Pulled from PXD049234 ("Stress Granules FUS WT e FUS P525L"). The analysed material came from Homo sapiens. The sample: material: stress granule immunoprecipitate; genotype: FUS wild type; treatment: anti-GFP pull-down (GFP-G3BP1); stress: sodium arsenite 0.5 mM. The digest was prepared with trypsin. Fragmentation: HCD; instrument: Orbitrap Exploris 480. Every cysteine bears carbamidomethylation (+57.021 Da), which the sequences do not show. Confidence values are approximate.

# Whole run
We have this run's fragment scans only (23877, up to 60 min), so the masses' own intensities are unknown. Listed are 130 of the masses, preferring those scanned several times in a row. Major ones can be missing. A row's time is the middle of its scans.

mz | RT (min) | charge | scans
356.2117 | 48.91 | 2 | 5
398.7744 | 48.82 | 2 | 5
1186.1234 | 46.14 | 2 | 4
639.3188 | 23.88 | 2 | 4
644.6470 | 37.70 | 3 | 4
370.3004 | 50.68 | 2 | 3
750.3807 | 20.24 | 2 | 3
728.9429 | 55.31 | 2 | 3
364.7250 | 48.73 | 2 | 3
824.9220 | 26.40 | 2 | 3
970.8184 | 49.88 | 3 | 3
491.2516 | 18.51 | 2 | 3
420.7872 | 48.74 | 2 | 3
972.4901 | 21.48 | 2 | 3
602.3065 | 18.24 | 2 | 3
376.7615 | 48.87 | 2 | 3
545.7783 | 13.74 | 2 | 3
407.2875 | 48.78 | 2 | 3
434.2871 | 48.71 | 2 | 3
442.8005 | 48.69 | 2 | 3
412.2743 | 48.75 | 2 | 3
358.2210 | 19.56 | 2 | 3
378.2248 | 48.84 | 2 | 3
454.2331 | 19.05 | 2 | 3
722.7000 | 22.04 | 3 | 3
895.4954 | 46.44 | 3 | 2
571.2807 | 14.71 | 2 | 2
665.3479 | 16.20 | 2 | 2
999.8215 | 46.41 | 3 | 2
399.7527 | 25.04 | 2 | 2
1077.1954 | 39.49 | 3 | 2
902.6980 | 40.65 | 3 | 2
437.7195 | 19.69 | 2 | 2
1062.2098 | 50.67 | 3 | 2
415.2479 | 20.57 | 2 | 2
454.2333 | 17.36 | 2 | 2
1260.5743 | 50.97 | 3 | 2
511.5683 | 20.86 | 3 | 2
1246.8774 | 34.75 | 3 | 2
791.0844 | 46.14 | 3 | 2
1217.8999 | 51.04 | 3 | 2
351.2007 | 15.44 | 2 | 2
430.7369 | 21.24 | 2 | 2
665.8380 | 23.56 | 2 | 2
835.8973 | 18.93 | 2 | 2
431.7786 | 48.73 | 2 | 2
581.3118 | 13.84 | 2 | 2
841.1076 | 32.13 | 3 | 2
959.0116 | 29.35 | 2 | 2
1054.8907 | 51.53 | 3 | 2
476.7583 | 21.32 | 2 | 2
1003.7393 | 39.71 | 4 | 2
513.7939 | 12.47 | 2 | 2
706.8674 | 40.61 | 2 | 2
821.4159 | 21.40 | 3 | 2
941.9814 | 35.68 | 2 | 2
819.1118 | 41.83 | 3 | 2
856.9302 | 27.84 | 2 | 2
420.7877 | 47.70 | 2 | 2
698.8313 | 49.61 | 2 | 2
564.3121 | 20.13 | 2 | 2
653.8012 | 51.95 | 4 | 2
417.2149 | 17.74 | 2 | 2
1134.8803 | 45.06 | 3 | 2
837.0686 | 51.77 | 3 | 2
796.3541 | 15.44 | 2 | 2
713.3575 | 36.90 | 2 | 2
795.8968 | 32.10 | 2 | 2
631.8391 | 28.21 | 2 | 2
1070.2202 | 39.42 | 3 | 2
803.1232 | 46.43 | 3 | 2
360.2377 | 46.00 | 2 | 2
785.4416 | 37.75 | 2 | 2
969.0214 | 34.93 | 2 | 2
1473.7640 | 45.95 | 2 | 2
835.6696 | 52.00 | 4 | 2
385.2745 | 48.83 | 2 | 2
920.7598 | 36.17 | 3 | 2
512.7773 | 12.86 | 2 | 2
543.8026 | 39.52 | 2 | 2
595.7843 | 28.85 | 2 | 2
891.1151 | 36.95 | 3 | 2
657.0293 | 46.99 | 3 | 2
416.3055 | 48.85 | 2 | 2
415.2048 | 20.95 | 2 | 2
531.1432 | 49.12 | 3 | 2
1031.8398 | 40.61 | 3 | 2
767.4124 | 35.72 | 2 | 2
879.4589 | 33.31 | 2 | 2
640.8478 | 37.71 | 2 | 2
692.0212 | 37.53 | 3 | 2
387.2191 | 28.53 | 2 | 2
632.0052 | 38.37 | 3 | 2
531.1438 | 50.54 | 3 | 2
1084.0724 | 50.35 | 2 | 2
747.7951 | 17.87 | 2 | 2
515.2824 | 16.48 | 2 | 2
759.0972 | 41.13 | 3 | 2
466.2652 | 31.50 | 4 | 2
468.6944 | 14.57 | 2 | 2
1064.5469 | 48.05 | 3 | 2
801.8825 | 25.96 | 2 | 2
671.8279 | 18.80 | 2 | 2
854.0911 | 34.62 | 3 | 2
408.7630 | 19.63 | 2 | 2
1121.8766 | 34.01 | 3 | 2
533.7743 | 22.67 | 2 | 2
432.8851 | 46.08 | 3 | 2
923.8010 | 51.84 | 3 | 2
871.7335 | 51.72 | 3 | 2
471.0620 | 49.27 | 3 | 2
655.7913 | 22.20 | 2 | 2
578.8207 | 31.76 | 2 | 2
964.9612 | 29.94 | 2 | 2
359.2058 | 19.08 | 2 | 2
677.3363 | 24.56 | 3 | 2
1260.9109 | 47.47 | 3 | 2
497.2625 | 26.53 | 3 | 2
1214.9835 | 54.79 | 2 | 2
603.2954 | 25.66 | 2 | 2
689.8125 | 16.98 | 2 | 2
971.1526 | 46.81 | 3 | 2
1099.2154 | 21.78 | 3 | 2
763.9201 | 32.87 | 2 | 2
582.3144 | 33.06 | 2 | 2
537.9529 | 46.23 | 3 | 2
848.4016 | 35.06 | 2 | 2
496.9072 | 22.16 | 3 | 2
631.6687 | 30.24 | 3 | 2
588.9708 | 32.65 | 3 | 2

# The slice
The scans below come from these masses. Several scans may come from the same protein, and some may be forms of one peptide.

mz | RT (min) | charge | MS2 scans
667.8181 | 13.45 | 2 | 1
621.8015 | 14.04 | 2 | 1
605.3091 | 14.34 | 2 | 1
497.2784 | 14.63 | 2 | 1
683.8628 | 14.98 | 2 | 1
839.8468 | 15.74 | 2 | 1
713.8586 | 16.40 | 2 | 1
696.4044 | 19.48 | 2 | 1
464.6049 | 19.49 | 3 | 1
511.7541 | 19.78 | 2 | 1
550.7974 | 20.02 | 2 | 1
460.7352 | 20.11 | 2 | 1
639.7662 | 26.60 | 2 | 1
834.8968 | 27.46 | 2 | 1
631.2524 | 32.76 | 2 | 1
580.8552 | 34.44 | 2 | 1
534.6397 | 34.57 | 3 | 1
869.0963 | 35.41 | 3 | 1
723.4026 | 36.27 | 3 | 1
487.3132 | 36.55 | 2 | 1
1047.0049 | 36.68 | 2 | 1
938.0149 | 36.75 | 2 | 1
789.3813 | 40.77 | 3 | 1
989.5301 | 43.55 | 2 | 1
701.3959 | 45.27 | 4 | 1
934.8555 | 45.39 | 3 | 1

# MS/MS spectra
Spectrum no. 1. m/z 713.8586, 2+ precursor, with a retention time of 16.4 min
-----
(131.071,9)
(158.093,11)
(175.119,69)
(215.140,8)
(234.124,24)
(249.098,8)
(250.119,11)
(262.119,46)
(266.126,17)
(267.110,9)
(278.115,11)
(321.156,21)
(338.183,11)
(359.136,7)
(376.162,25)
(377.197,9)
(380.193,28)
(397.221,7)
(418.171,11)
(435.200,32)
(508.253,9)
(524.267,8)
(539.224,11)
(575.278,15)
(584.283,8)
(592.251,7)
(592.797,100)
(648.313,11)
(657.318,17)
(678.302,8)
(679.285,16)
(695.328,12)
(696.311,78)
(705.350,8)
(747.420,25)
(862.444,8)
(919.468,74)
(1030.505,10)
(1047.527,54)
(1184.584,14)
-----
Best candidate: IEHQGDKLEMAR [99%]
Peaks accounted for: [(158.093, "y1-NH3"), (175.119, "y1"), (215.140, "a2"), (249.098, "internal EH-H2O"), (266.126, "internal HQ"), (267.110, "internal EH"), (377.197, "y3"), (380.193, "b3"), (508.253, "b4"), (524.267, "y9 2+"), (584.283, "y10-NH3 2+"), (592.797, "y10 2+"), (648.313, "y11-H2O 2+"), (657.318, "y11 2+"), (705.350, "prec-NH3 2+"), (747.420, "y6"), (862.444, "y7"), (919.468, "y8"), (1030.505, "y9-NH3"), (1047.527, "y9"), (1184.584, "y10")]

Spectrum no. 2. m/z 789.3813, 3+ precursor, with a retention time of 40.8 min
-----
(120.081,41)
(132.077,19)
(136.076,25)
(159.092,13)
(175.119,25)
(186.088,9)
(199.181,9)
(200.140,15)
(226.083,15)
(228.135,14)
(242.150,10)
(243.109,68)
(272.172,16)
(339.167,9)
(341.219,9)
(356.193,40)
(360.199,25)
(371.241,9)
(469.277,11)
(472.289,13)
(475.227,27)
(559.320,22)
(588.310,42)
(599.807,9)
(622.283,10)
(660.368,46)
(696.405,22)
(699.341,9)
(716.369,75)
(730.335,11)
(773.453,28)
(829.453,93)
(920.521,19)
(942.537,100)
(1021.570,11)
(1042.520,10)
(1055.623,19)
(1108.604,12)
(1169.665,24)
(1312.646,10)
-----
Best candidate: SSYANVFGDGPYSTFLTSSPIR [90%]
Peaks accounted for: [(120.081, "imm F"), (136.076, "imm Y"), (175.119, "y1"), (228.135, "y4-NH3 2+"), (472.289, "y4"), (559.320, "y5"), (622.283, "b6"), (660.368, "y6"), (773.453, "y7"), (920.521, "y8"), (1021.570, "y9"), (1108.604, "y10")]
Probably co-isolated: NQILNLTTDNANILLQIDNAR/3 at m/z 789.76, with b2 243.109, b3 356.193, y3 360.199, b4 469.277, y4 475.227, y5 588.310, b6 696.405, y6 716.369, y7 829.453, y8 942.537, y9 1055.623, y10 1169.665, b12 1312.646

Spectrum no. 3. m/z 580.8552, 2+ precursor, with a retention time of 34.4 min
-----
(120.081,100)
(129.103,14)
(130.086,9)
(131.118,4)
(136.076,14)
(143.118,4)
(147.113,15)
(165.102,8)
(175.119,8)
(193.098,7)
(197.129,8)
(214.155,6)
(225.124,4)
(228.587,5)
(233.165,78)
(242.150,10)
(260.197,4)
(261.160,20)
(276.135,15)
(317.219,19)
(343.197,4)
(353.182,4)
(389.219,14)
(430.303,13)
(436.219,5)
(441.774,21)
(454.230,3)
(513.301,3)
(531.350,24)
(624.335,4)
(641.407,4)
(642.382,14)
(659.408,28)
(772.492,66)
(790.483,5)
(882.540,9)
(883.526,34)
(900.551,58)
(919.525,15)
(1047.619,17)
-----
Best candidate: LFQLQTLGLK [99%]
Peaks accounted for: [(120.081, "imm F"), (129.103, "y1-H2O"), (130.086, "y1-NH3"), (147.113, "y1"), (214.155, "internal QL-CO"), (233.165, "a2"), (242.150, "internal QL"), (260.197, "y2"), (261.160, "b2"), (276.135, "internal FQ"), (317.219, "y3"), (343.197, "internal LQT"), (389.219, "b3"), (430.303, "y4"), (441.774, "y8-H2O 2+"), (531.350, "y5"), (642.382, "y6-NH3"), (659.408, "y6"), (772.492, "y7"), (882.540, "y8-H2O"), (883.526, "y8-NH3"), (900.551, "y8"), (1047.619, "y9")]

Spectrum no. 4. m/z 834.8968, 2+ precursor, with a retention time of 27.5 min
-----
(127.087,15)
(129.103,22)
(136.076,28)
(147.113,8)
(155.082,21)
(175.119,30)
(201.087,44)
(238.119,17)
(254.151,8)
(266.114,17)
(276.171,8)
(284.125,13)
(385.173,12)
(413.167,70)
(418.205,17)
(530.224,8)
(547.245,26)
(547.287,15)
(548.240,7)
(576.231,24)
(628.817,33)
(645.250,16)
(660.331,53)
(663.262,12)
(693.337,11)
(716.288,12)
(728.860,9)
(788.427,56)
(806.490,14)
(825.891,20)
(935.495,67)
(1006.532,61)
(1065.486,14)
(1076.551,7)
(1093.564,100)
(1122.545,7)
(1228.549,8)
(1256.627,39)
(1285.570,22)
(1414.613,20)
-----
Best candidate: [-17.0265]-QTAEYSAFKLENER [99%]
Peaks accounted for: [(136.076, "imm Y"), (175.119, "y1"), (201.087, "internal AE"), (266.114, "b3-H2O"), (276.171, "internal FK"), (284.125, "b3"), (385.173, "a4"), (413.167, "b4"), (418.205, "y3"), (530.224, "y4-NH3"), (547.245, "y4"), (547.287, "y9 2+"), (576.231, "b5"), (628.817, "y10 2+"), (645.250, "b6-H2O"), (660.331, "y5"), (663.262, "b6"), (693.337, "y11 2+"), (716.288, "b7-H2O"), (728.860, "y12 2+"), (788.427, "y6"), (825.891, "prec-H2O 2+"), (935.495, "y7"), (1006.532, "y8"), (1093.564, "y9"), (1122.545, "b10"), (1256.627, "y10")]
Probably co-isolated: GPVEGYEENEEFLR/2 at m/z 834.38, with b2 155.082, b3 254.151, y8 1065.486, y9 1228.549, y10 1285.570, y11 1414.613

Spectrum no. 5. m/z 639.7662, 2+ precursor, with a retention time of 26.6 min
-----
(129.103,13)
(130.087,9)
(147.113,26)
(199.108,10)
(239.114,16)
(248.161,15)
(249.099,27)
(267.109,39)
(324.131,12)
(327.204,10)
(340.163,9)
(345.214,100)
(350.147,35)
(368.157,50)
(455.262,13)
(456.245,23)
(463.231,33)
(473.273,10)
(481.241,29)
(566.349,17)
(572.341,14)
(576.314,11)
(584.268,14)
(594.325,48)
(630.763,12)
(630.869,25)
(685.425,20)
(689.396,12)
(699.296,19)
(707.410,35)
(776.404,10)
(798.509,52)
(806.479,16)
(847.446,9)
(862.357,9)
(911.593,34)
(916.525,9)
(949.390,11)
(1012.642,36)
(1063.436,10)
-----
Best candidate: QSNSYDMFMR [90%]
Peaks accounted for: [(584.268, "y4"), (630.763, "prec-H2O 2+"), (699.296, "y5"), (862.357, "y6"), (949.390, "y7"), (1063.436, "y8")]

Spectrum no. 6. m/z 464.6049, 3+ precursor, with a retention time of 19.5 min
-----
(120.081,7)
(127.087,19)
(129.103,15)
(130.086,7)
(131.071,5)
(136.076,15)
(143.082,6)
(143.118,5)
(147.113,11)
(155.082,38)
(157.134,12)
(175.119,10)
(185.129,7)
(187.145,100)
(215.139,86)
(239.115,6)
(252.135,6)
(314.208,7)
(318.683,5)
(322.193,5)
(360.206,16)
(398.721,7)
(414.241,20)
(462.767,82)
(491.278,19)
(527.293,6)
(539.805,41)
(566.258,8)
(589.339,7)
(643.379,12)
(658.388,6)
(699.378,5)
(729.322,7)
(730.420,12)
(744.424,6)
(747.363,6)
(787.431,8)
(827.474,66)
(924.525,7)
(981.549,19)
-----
Best candidate: TLVPGPPGSSRPVK [99%]
Peaks accounted for: [(127.087, "internal PG-CO"), (129.103, "y1-H2O"), (130.086, "y1-NH3"), (147.113, "y1"), (155.082, "internal PG"), (187.145, "a2"), (215.139, "b2"), (252.135, "internal PGP"), (314.208, "b3"), (360.206, "y11 3+"), (414.241, "y8 2+"), (462.767, "y9 2+"), (491.278, "y10 2+"), (539.805, "y11 2+"), (589.339, "y12 2+"), (730.420, "y7"), (827.474, "y8"), (924.525, "y9"), (981.549, "y10")]

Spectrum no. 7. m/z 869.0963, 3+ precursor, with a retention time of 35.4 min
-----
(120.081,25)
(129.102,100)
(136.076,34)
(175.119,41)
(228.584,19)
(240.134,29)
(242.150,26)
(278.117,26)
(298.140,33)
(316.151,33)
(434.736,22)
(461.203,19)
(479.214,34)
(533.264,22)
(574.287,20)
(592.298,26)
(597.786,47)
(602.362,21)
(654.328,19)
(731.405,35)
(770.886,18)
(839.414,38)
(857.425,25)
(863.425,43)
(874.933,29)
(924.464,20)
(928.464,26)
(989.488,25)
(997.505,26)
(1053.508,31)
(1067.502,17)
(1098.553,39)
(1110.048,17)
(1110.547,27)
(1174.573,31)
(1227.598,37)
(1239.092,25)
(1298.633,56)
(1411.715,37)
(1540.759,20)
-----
Best candidate: KEELEEVAHELAETEHENTVLR [99%]
Peaks accounted for: [(175.119, "y1"), (240.134, "b2-H2O"), (434.736, "y7 2+"), (533.264, "b9 2+"), (597.786, "b10 2+"), (602.362, "y5"), (654.328, "b11 2+"), (731.405, "y6"), (770.886, "y13 2+"), (839.414, "y14 2+"), (857.425, "b7"), (863.425, "prec-NH3 3+"), (874.933, "y15 2+"), (924.464, "y16 2+"), (928.464, "b8"), (997.505, "y8"), (1053.508, "y18 2+"), (1098.553, "y9"), (1110.048, "y19 2+"), (1110.547, "y19 2+ 13C"), (1174.573, "y20 2+"), (1227.598, "y10"), (1239.092, "y21 2+"), (1298.633, "y11"), (1411.715, "y12"), (1540.759, "y13")]

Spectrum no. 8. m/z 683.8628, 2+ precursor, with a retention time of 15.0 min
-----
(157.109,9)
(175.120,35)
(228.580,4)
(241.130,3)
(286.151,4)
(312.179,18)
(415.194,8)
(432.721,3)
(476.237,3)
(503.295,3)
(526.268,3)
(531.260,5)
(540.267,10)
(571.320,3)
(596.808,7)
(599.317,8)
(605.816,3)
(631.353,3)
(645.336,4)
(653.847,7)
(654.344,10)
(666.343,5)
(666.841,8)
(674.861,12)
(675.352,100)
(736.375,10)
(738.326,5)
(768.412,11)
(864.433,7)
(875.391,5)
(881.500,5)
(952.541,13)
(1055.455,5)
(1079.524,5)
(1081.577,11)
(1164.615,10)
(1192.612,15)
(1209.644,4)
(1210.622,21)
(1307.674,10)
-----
Best candidate: REEAIHQSQLR [99%]
Peaks accounted for: [(157.109, "y1-H2O"), (175.120, "y1"), (286.151, "b2"), (415.194, "b3"), (432.721, "b7 2+"), (476.237, "b8 2+"), (503.295, "y4"), (531.260, "b9-H2O 2+"), (540.267, "b9 2+"), (571.320, "a5"), (596.808, "b10 2+"), (599.317, "b5"), (605.816, "y10 2+"), (631.353, "y5"), (674.861, "prec-H2O 2+"), (675.352, "prec-NH3 2+"), (736.375, "b6"), (768.412, "y6"), (864.433, "b7"), (881.500, "y7"), (952.541, "y8"), (1079.524, "b9"), (1081.577, "y9"), (1164.615, "a10"), (1192.612, "b10"), (1210.622, "y10")]

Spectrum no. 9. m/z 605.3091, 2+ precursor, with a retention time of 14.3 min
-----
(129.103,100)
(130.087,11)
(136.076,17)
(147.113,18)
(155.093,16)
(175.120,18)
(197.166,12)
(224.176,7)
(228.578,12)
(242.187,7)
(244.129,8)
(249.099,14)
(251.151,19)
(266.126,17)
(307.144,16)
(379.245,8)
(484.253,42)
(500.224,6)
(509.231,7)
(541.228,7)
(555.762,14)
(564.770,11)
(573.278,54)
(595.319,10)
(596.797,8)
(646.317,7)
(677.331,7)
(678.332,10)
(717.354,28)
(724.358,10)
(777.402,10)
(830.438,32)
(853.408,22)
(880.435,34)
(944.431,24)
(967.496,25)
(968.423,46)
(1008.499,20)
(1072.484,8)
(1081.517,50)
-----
Best candidate: KLDEEYKER [99%]
Peaks accounted for: [(136.076, "imm Y"), (175.120, "y1"), (224.176, "b2-H2O"), (242.187, "b2"), (595.319, "y4"), (596.797, "prec-NH3 2+"), (724.358, "y5"), (853.408, "y6"), (968.423, "y7"), (1081.517, "y8")]

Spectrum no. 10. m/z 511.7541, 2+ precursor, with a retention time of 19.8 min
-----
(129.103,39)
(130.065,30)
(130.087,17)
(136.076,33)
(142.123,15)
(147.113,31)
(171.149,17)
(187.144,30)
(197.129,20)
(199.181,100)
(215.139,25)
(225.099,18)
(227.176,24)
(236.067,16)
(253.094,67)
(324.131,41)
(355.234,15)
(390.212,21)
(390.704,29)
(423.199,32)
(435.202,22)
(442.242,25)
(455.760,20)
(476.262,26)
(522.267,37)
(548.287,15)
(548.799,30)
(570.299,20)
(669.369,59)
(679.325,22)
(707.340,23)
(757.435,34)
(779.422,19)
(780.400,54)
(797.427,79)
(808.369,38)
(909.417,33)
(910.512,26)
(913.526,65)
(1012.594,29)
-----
Best candidate: LTEMLCQK [99%]
Peaks accounted for: [(129.103, "y1-H2O"), (130.087, "y1-NH3"), (147.113, "y1"), (187.144, "a2"), (197.129, "b2-H2O"), (215.139, "b2"), (435.202, "y3"), (548.287, "y4"), (570.299, "b5-H2O"), (679.325, "y5"), (808.369, "y6"), (909.417, "y7")]
Probably co-isolated: DHAVVVGVYRPPPK/3 at m/z 511.96, with b2 253.094, b3 324.131, b4 423.199, b5 522.267, y6 757.435, y8 913.526, y9 1012.594

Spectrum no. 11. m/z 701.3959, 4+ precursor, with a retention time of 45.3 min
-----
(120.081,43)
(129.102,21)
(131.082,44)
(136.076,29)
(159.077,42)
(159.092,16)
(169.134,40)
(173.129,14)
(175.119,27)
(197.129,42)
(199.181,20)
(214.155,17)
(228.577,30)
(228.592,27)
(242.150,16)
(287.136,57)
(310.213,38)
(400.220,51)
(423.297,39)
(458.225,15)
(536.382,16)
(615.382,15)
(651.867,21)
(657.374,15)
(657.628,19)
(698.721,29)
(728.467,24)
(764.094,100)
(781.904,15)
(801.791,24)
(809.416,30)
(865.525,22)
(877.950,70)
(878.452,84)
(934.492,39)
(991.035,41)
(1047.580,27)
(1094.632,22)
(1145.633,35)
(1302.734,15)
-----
Best candidate: SAQLLPVLLLHAEDHATQHLEVVLR [99%]
Peaks accounted for: [(131.082, "a2"), (159.077, "b2"), (169.134, "internal PV-CO"), (175.119, "y1"), (197.129, "internal PV"), (214.155, "internal QL-CO"), (242.150, "internal QL"), (287.136, "b3"), (310.213, "internal LPV"), (400.220, "b4"), (423.297, "internal LLPV"), (536.382, "internal PVLLL"), (615.382, "y5"), (651.867, "y11 2+"), (698.721, "y18 3+"), (728.467, "y6"), (764.094, "y20 3+"), (801.791, "y21 3+"), (809.416, "y14 2+"), (865.525, "y7"), (877.950, "y15 2+"), (878.452, "y15 2+ 13C"), (934.492, "y16 2+"), (991.035, "y17 2+"), (1047.580, "y18 2+"), (1094.632, "y9"), (1145.633, "y20 2+"), (1302.734, "y11")]

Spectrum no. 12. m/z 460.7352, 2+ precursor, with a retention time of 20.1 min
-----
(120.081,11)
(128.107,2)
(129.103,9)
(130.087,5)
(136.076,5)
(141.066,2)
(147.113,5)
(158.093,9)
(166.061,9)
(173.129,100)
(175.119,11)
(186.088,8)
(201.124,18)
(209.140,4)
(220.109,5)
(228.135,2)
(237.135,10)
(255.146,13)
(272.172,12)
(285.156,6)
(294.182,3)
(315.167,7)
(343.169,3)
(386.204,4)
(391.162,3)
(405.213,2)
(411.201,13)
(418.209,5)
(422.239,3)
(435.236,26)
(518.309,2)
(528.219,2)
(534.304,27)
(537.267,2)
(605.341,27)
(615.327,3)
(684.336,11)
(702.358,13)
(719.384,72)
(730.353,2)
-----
Best candidate: VHFDQFK [90%]
Peaks accounted for: [(120.081, "imm F"), (129.103, "y1-H2O"), (130.087, "y1-NH3"), (147.113, "y1"), (209.140, "a2"), (237.135, "b2"), (294.182, "y2"), (405.213, "y3-NH3"), (411.201, "y6 2+"), (422.239, "y3"), (537.267, "y4"), (684.336, "y5")]
Probably co-isolated: SLNAVYPR/2 at m/z 460.25, with y1 175.119, b2 201.124, y2 272.172, b3 315.167, b4 386.204, y3 435.236, y4 534.304, y5 605.341, y6 719.384

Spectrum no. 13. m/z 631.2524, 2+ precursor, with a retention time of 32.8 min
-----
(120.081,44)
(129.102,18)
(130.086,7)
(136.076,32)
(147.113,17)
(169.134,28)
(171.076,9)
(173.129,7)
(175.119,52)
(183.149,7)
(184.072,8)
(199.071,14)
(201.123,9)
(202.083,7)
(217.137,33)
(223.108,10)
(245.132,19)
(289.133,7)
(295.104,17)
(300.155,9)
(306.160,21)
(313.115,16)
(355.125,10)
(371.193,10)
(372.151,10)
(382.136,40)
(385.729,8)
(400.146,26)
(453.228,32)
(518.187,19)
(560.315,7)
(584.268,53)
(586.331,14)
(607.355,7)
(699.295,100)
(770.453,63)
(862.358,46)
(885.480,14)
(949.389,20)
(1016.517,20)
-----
Against scan 5, this peptide measures about 17.03 Da lighter. The peaks in common include that scan's y4, y5, y6 and y7.
Best candidate: [-17.0265]-QSNSYDMFMR [99%]
Peaks accounted for: [(120.081, "imm F"), (136.076, "imm Y"), (171.076, "a2"), (175.119, "y1"), (184.072, "internal SN-H2O"), (199.071, "b2"), (202.083, "internal SN"), (289.133, "y2-NH3"), (295.104, "b3-H2O"), (306.160, "y2"), (313.115, "b3"), (372.151, "a4"), (382.136, "b4-H2O"), (400.146, "b4"), (453.228, "y3"), (584.268, "y4"), (699.295, "y5"), (862.358, "y6"), (949.389, "y7")]

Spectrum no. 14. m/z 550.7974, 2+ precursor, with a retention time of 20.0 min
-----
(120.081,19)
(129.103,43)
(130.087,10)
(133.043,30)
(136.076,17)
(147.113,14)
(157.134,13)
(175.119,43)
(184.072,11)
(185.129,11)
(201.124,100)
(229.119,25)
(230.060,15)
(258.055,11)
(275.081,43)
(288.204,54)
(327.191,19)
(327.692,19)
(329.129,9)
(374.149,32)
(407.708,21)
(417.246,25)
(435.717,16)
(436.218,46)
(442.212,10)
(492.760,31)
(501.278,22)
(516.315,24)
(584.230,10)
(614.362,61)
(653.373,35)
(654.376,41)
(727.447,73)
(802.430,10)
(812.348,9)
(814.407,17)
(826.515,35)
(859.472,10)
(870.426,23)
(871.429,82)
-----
Best candidate: CNVIITQPR [99%]
Peaks accounted for: [(133.043, "a1"), (175.119, "y1"), (258.055, "b2-NH3"), (275.081, "b2"), (374.149, "b3"), (501.278, "y4"), (614.362, "y5"), (727.447, "y6"), (826.515, "y7")]
Probably co-isolated: DLGCHVELR/2 at m/z 549.77, with b2 229.119, y2 288.204, y3 417.246, y4 516.315, y5 653.373, y7 870.426

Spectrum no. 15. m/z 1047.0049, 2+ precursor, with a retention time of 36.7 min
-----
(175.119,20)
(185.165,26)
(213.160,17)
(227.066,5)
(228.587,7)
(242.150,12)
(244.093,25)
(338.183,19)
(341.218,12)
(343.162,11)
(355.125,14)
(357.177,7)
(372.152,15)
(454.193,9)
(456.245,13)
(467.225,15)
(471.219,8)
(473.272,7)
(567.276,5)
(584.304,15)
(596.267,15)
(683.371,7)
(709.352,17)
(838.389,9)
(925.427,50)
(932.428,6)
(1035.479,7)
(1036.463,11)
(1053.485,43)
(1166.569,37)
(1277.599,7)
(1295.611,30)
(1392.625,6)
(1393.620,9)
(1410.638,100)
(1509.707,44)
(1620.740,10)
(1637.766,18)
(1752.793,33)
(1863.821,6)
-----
Best candidate: VLQDQVDELQSELEEYR [99%]
Peaks accounted for: [(175.119, "y1"), (185.165, "a2"), (213.160, "b2"), (242.150, "internal LQ"), (244.093, "internal QD"), (338.183, "y2"), (341.218, "b3"), (343.162, "internal DQV"), (357.177, "internal LQD"), (372.152, "internal QDQ"), (456.245, "b4"), (467.225, "y3"), (471.219, "internal QDQV"), (567.276, "b5-NH3"), (584.304, "b5"), (596.267, "y4"), (683.371, "b6"), (709.352, "y5"), (838.389, "y6"), (925.427, "y7"), (1035.479, "y8-H2O"), (1036.463, "y8-NH3"), (1053.485, "y8"), (1166.569, "y9"), (1277.599, "y10-H2O"), (1295.611, "y10"), (1392.625, "y11-H2O"), (1393.620, "y11-NH3"), (1410.638, "y11"), (1509.707, "y12"), (1620.740, "y13-NH3"), (1637.766, "y13"), (1752.793, "y14"), (1863.821, "y15-NH3")]

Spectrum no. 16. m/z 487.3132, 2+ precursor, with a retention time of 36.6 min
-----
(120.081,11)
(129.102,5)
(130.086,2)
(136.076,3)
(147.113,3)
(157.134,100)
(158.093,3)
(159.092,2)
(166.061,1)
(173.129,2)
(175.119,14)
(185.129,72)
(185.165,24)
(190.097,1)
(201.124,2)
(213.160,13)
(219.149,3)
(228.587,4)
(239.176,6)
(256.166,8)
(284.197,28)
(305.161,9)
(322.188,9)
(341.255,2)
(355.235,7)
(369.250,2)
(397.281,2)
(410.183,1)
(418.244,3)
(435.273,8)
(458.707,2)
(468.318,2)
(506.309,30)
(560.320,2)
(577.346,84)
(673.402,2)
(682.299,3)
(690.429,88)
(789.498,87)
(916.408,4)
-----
Best candidate: AIVLAAIFR [99%]
Peaks accounted for: [(120.081, "imm F"), (157.134, "a2"), (158.093, "y1-NH3"), (175.119, "y1"), (185.129, "b2"), (185.165, "internal IV-CO"), (213.160, "internal IV"), (256.166, "internal LAA"), (284.197, "b3"), (305.161, "y2-NH3"), (322.188, "y2"), (355.235, "internal VLAA"), (369.250, "internal LAAI"), (397.281, "b4"), (418.244, "y3-NH3"), (435.273, "y3"), (468.318, "b5"), (506.309, "y4"), (560.320, "y5-NH3"), (577.346, "y5"), (673.402, "y6-NH3"), (690.429, "y6"), (789.498, "y7")]

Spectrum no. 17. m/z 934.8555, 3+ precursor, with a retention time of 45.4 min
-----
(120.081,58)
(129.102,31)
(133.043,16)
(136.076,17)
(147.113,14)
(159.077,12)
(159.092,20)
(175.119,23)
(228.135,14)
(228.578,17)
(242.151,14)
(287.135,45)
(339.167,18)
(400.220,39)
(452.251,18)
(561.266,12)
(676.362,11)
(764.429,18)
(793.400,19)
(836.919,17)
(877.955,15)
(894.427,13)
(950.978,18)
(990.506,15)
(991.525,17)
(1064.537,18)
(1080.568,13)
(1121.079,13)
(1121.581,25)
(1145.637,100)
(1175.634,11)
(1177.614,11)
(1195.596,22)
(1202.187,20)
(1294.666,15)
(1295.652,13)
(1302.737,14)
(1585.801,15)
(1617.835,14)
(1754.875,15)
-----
The same neutral mass as scan 11, at another charge and at about the same time. The peaks in common include that scan's b2, b3, b4, y1, y11, y15 2+ and y20 2+.
Best candidate: SAQLLPVLLLHAEDHATQHLEVVLR [90%]
Peaks accounted for: [(159.077, "b2"), (175.119, "y1"), (287.135, "b3"), (400.220, "b4"), (877.955, "y15 2+"), (1145.637, "y20 2+"), (1202.187, "y21 2+"), (1302.737, "y11"), (1617.835, "y14")]

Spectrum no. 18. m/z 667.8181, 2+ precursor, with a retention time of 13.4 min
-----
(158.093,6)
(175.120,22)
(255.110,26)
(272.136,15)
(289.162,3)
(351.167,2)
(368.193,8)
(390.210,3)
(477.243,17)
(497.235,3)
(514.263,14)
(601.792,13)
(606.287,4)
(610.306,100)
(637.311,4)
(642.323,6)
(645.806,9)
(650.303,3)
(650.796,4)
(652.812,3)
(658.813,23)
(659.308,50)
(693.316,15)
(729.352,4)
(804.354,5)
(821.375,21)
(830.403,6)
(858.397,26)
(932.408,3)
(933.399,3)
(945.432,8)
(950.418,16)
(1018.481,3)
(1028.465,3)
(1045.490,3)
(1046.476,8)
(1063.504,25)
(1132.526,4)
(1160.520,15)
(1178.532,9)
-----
Best candidate: DRLEQSESTNR [99%]
Peaks accounted for: [(158.093, "y1-NH3"), (175.120, "y1"), (255.110, "b2-NH3"), (272.136, "b2"), (289.162, "y2"), (368.193, "b3-NH3"), (390.210, "y3"), (477.243, "y4"), (497.235, "b4-NH3"), (514.263, "b4"), (601.792, "y10-NH3 2+"), (606.287, "y5"), (610.306, "y10 2+"), (642.323, "b5"), (658.813, "prec-H2O 2+"), (659.308, "prec-NH3 2+"), (693.316, "y6"), (729.352, "b6"), (804.354, "y7-NH3"), (821.375, "y7"), (830.403, "a7"), (858.397, "b7"), (932.408, "y8-H2O"), (933.399, "y8-NH3"), (945.432, "b8"), (950.418, "y8"), (1018.481, "a9"), (1028.465, "b9-H2O"), (1045.490, "y9-H2O"), (1046.476, "b9"), (1063.504, "y9"), (1132.526, "a10"), (1160.520, "b10")]

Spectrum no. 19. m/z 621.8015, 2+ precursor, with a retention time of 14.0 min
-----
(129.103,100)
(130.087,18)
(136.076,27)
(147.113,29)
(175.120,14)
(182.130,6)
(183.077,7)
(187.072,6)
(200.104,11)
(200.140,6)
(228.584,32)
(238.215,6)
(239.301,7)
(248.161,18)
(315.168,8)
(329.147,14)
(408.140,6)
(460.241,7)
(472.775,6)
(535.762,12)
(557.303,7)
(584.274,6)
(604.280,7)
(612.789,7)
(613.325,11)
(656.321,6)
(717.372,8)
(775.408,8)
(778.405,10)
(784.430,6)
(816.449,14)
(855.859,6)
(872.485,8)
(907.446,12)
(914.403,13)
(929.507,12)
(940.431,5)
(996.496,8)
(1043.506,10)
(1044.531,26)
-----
Best candidate: no peptide assigned

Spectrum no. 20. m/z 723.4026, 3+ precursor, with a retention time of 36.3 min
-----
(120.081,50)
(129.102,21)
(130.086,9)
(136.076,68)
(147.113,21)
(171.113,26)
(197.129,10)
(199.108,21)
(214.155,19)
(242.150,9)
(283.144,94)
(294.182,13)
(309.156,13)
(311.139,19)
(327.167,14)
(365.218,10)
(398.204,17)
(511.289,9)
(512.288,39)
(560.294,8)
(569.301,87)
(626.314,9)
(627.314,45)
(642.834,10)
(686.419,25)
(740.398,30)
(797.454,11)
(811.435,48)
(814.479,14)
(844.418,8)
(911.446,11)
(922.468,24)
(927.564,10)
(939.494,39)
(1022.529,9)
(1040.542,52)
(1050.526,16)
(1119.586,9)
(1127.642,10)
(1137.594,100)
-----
Best candidate: QISDLKNEIAELQGQAAVLK [90%]
Peaks accounted for: [(129.102, "y1-H2O"), (130.086, "y1-NH3"), (147.113, "y1"), (214.155, "a2"), (242.150, "b2"), (686.419, "y7"), (797.454, "y8-NH3"), (814.479, "y8"), (911.446, "b8-NH3"), (927.564, "y9"), (1127.642, "y11")]

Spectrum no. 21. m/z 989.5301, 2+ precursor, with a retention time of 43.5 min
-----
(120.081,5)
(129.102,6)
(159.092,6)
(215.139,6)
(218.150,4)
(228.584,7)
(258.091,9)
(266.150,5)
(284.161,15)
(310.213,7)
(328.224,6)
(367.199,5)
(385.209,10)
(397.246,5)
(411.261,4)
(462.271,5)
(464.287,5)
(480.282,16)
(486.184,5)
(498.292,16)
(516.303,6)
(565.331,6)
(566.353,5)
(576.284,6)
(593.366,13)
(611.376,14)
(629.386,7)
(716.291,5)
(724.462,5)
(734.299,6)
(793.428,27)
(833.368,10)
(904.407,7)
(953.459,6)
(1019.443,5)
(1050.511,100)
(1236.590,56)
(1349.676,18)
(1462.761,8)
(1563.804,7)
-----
Best candidate: LSTLTLLWPCPMTFVAK [99%]
Peaks accounted for: [(120.081, "imm F"), (129.102, "y1-H2O"), (159.092, "imm W"), (215.139, "internal TL"), (218.150, "y2"), (258.091, "internal PC"), (284.161, "b3-H2O"), (310.213, "internal LTL-H2O"), (328.224, "internal LTL"), (397.246, "b4-H2O"), (464.287, "y4"), (486.184, "internal PCPM"), (498.292, "b5-H2O"), (516.303, "b5"), (565.331, "y5"), (576.284, "internal PMTFV"), (611.376, "b6-H2O"), (629.386, "b6"), (724.462, "b7-H2O"), (734.299, "internal PCPMTF"), (793.428, "y7"), (953.459, "y8"), (1050.511, "y9"), (1236.590, "y10"), (1349.676, "y11"), (1462.761, "y12"), (1563.804, "y13")]

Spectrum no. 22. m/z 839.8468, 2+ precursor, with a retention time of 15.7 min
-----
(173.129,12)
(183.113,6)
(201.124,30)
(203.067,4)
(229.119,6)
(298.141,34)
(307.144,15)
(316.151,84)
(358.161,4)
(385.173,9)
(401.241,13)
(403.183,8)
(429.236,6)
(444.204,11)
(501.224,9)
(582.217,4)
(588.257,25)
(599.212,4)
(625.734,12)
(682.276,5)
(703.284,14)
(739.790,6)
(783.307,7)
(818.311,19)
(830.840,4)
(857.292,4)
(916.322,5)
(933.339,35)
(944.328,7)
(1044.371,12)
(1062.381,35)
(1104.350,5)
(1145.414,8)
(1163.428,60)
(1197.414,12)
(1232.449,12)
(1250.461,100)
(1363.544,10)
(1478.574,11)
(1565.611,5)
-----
Best candidate: LSDLSTEDDDSGHCK [99%]
Peaks accounted for: [(173.129, "a2"), (183.113, "b2-H2O"), (201.124, "b2"), (203.067, "internal SD"), (229.119, "internal DL"), (298.141, "b3-H2O"), (307.144, "y2"), (316.151, "b3"), (401.241, "a4"), (403.183, "internal SDLS"), (429.236, "b4"), (444.204, "y3"), (501.224, "y4"), (582.217, "y10 2+"), (588.257, "y5"), (625.734, "y11 2+"), (682.276, "y12 2+"), (703.284, "y6"), (739.790, "y13 2+"), (783.307, "y14 2+"), (818.311, "y7"), (830.840, "prec-H2O 2+"), (933.339, "y8"), (1044.371, "y9-H2O"), (1062.381, "y9"), (1145.414, "y10-H2O"), (1163.428, "y10"), (1232.449, "y11-H2O"), (1250.461, "y11"), (1363.544, "y12"), (1478.574, "y13"), (1565.611, "y14")]

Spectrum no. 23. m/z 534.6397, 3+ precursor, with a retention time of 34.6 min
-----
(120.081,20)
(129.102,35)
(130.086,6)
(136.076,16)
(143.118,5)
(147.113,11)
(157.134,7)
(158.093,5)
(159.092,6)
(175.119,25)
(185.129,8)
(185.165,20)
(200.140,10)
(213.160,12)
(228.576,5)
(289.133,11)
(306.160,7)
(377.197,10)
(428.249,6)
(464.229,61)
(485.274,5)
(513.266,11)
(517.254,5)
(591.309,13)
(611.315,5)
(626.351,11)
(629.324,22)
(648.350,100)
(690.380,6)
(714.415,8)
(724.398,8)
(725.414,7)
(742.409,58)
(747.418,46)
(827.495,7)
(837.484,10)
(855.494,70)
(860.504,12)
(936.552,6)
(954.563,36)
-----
Best candidate: KTPSASGLLVLASAMR [99%]
Peaks accounted for: [(157.134, "internal LA-CO"), (158.093, "y1-NH3"), (175.119, "y1"), (185.129, "internal LA"), (185.165, "internal LV-CO"), (213.160, "internal LV"), (289.133, "y2-NH3"), (306.160, "y2"), (377.197, "y3"), (428.249, "b9 2+"), (464.229, "y4"), (485.274, "b5"), (513.266, "internal PSASGL"), (517.254, "y5-H2O"), (611.315, "b7-H2O"), (629.324, "b7"), (648.350, "y6"), (714.415, "a8"), (724.398, "b8-H2O"), (742.409, "b8"), (747.418, "y7"), (827.495, "a9"), (837.484, "b9-H2O"), (855.494, "b9"), (860.504, "y8"), (936.552, "b10-H2O"), (954.563, "b10")]

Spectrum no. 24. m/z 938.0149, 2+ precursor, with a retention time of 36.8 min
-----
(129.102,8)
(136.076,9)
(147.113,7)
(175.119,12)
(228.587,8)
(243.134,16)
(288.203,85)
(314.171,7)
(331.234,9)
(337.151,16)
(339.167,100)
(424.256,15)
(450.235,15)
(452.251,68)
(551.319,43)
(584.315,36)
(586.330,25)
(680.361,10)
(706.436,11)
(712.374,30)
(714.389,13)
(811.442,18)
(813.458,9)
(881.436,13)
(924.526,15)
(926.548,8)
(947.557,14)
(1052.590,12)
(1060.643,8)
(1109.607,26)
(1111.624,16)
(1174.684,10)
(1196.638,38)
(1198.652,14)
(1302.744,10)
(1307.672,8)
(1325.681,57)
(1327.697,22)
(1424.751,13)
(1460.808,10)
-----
Best candidate: LEATSAQNIEFLQVIAK [90%]
Peaks accounted for: [(129.102, "y1-H2O"), (147.113, "y1"), (243.134, "b2"), (314.171, "b3"), (331.234, "y3"), (947.557, "y8"), (1060.643, "y9"), (1174.684, "y10"), (1302.744, "y11"), (1460.808, "y13")]

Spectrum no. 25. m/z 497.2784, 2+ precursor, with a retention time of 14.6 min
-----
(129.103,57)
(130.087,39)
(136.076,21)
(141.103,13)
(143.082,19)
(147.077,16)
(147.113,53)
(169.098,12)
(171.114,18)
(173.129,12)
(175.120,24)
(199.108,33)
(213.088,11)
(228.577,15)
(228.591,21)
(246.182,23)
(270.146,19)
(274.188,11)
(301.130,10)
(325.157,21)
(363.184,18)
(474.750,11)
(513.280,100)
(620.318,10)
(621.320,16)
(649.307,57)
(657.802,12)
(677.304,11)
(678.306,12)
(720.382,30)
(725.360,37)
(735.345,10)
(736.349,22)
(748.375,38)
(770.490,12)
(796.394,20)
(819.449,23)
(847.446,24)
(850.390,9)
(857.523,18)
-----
Best candidate: SRYNQVVK [90%]
Peaks accounted for: [(129.103, "y1-H2O"), (130.087, "y1-NH3"), (136.076, "imm Y"), (147.113, "y1"), (246.182, "y2"), (325.157, "b5 2+"), (649.307, "b5"), (720.382, "a6"), (748.375, "b6"), (819.449, "a7"), (847.446, "b7")]
Probably co-isolated: TPAPDPGSPR/2 at m/z 497.75, with y1 175.120, b2 199.108, b3 270.146, y5 513.280, y7 725.360, y8 796.394

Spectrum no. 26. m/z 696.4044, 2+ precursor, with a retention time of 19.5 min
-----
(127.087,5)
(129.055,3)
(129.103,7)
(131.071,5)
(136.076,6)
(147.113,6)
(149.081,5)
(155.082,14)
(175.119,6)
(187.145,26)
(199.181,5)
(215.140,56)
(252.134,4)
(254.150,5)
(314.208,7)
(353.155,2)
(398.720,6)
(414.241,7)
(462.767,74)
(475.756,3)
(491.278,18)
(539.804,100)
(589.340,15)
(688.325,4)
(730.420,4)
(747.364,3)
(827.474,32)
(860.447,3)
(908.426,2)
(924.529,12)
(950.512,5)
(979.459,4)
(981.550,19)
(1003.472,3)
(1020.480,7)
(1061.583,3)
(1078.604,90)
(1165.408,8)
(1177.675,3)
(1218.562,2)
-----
The same neutral mass as scan 6, in a different charge state and at about the same time. The peaks in common include scan 6's y8, y8 2+, y9, y9 2+, y10, y10 2+, y11 2+ and y12 2+.
Best candidate: TLVPGPPGSSRPVK [99%]
Peaks accounted for: [(127.087, "internal PG-CO"), (129.103, "y1-H2O"), (147.113, "y1"), (155.082, "internal PG"), (187.145, "a2"), (215.140, "b2"), (252.134, "internal PGP"), (254.150, "internal VPG"), (314.208, "b3"), (414.241, "y8 2+"), (462.767, "y9 2+"), (491.278, "y10 2+"), (539.804, "y11 2+"), (589.340, "y12 2+"), (730.420, "y7"), (827.474, "y8"), (924.529, "y9"), (981.550, "y10"), (1061.583, "y11-NH3"), (1078.604, "y11"), (1177.675, "y12")]

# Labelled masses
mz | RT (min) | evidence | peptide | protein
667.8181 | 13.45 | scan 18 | DRLEQSESTNR | ODF2
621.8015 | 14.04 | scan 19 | not assigned | -
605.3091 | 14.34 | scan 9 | KLDEEYKER | NIN
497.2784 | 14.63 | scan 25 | SRYNQVVK | ODF2
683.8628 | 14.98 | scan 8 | REEAIHQSQLR | ODF2
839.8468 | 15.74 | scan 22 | LSDLSTEDDDSGHCK | ODF2
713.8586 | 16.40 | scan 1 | IEHQGDKLEMAR | ODF2
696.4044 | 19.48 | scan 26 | TLVPGPPGSSRPVK | FKBP8
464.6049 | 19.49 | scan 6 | TLVPGPPGSSRPVK | FKBP8
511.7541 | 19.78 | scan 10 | LTEMLCQK | NIN
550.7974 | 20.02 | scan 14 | CNVIITQPR | DHX30
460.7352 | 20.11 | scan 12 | VHFDQFK | NIN
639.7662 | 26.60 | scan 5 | QSNSYDMFMR | DARS1
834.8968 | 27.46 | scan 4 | [-17.0265]-QTAEYSAFKLENER | ODF2
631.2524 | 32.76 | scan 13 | [-17.0265]-QSNSYDMFMR | DARS1
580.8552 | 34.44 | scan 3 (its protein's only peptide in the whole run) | LFQLQTLGLK | CNOT6L (or a close relative) (rests on one peptide)
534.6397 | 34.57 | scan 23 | KTPSASGLLVLASAMR | DNAAF5
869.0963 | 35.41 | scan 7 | KEELEEVAHELAETEHENTVLR | ODF2
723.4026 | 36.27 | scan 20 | QISDLKNEIAELQGQAAVLK | NIN
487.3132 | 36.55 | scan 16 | AIVLAAIFR | DHX30
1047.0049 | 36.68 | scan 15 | VLQDQVDELQSELEEYR | NIN
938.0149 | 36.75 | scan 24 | LEATSAQNIEFLQVIAK | ODF2
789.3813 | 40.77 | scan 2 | SSYANVFGDGPYSTFLTSSPIR | ODF2
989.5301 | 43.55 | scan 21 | LSTLTLLWPCPMTFVAK | DHX30
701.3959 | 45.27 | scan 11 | SAQLLPVLLLHAEDHATQHLEVVLR | DNAAF5
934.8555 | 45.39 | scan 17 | SAQLLPVLLLHAEDHATQHLEVVLR | DNAAF5

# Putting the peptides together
- Scans 1, 2, 4, 7, 8, 18, 22, 24 and 25: 9 peptides of Outer dense fiber protein 2 (ODF2, Q5BJF6). These scans cover residues 105-119, 159-180, 446-453, 497-510, 638-649, 673-700, 781-791 and 802-823 of its 829 residues.
- Scans 9, 10, 12, 15 and 20: 5 peptides of Ninein (NIN, Q8N4C6). These scans cover residues 62-68, 421-429, 546-562, 668-687 and 1614-1621 of its 2090 residues.
- Scans 11, 17 and 23: 2 peptides of Dynein axonemal assembly factor 5 (DNAAF5, Q86Y56). These scans cover residues 379-403 and 446-461 of its 855 residues.
- Scans 14, 16 and 21: 3 peptides of ATP-dependent RNA helicase DHX30 (DHX30, Q7L2E3). These scans cover residues 277-293, 484-492 and 886-894 of its 1194 residues.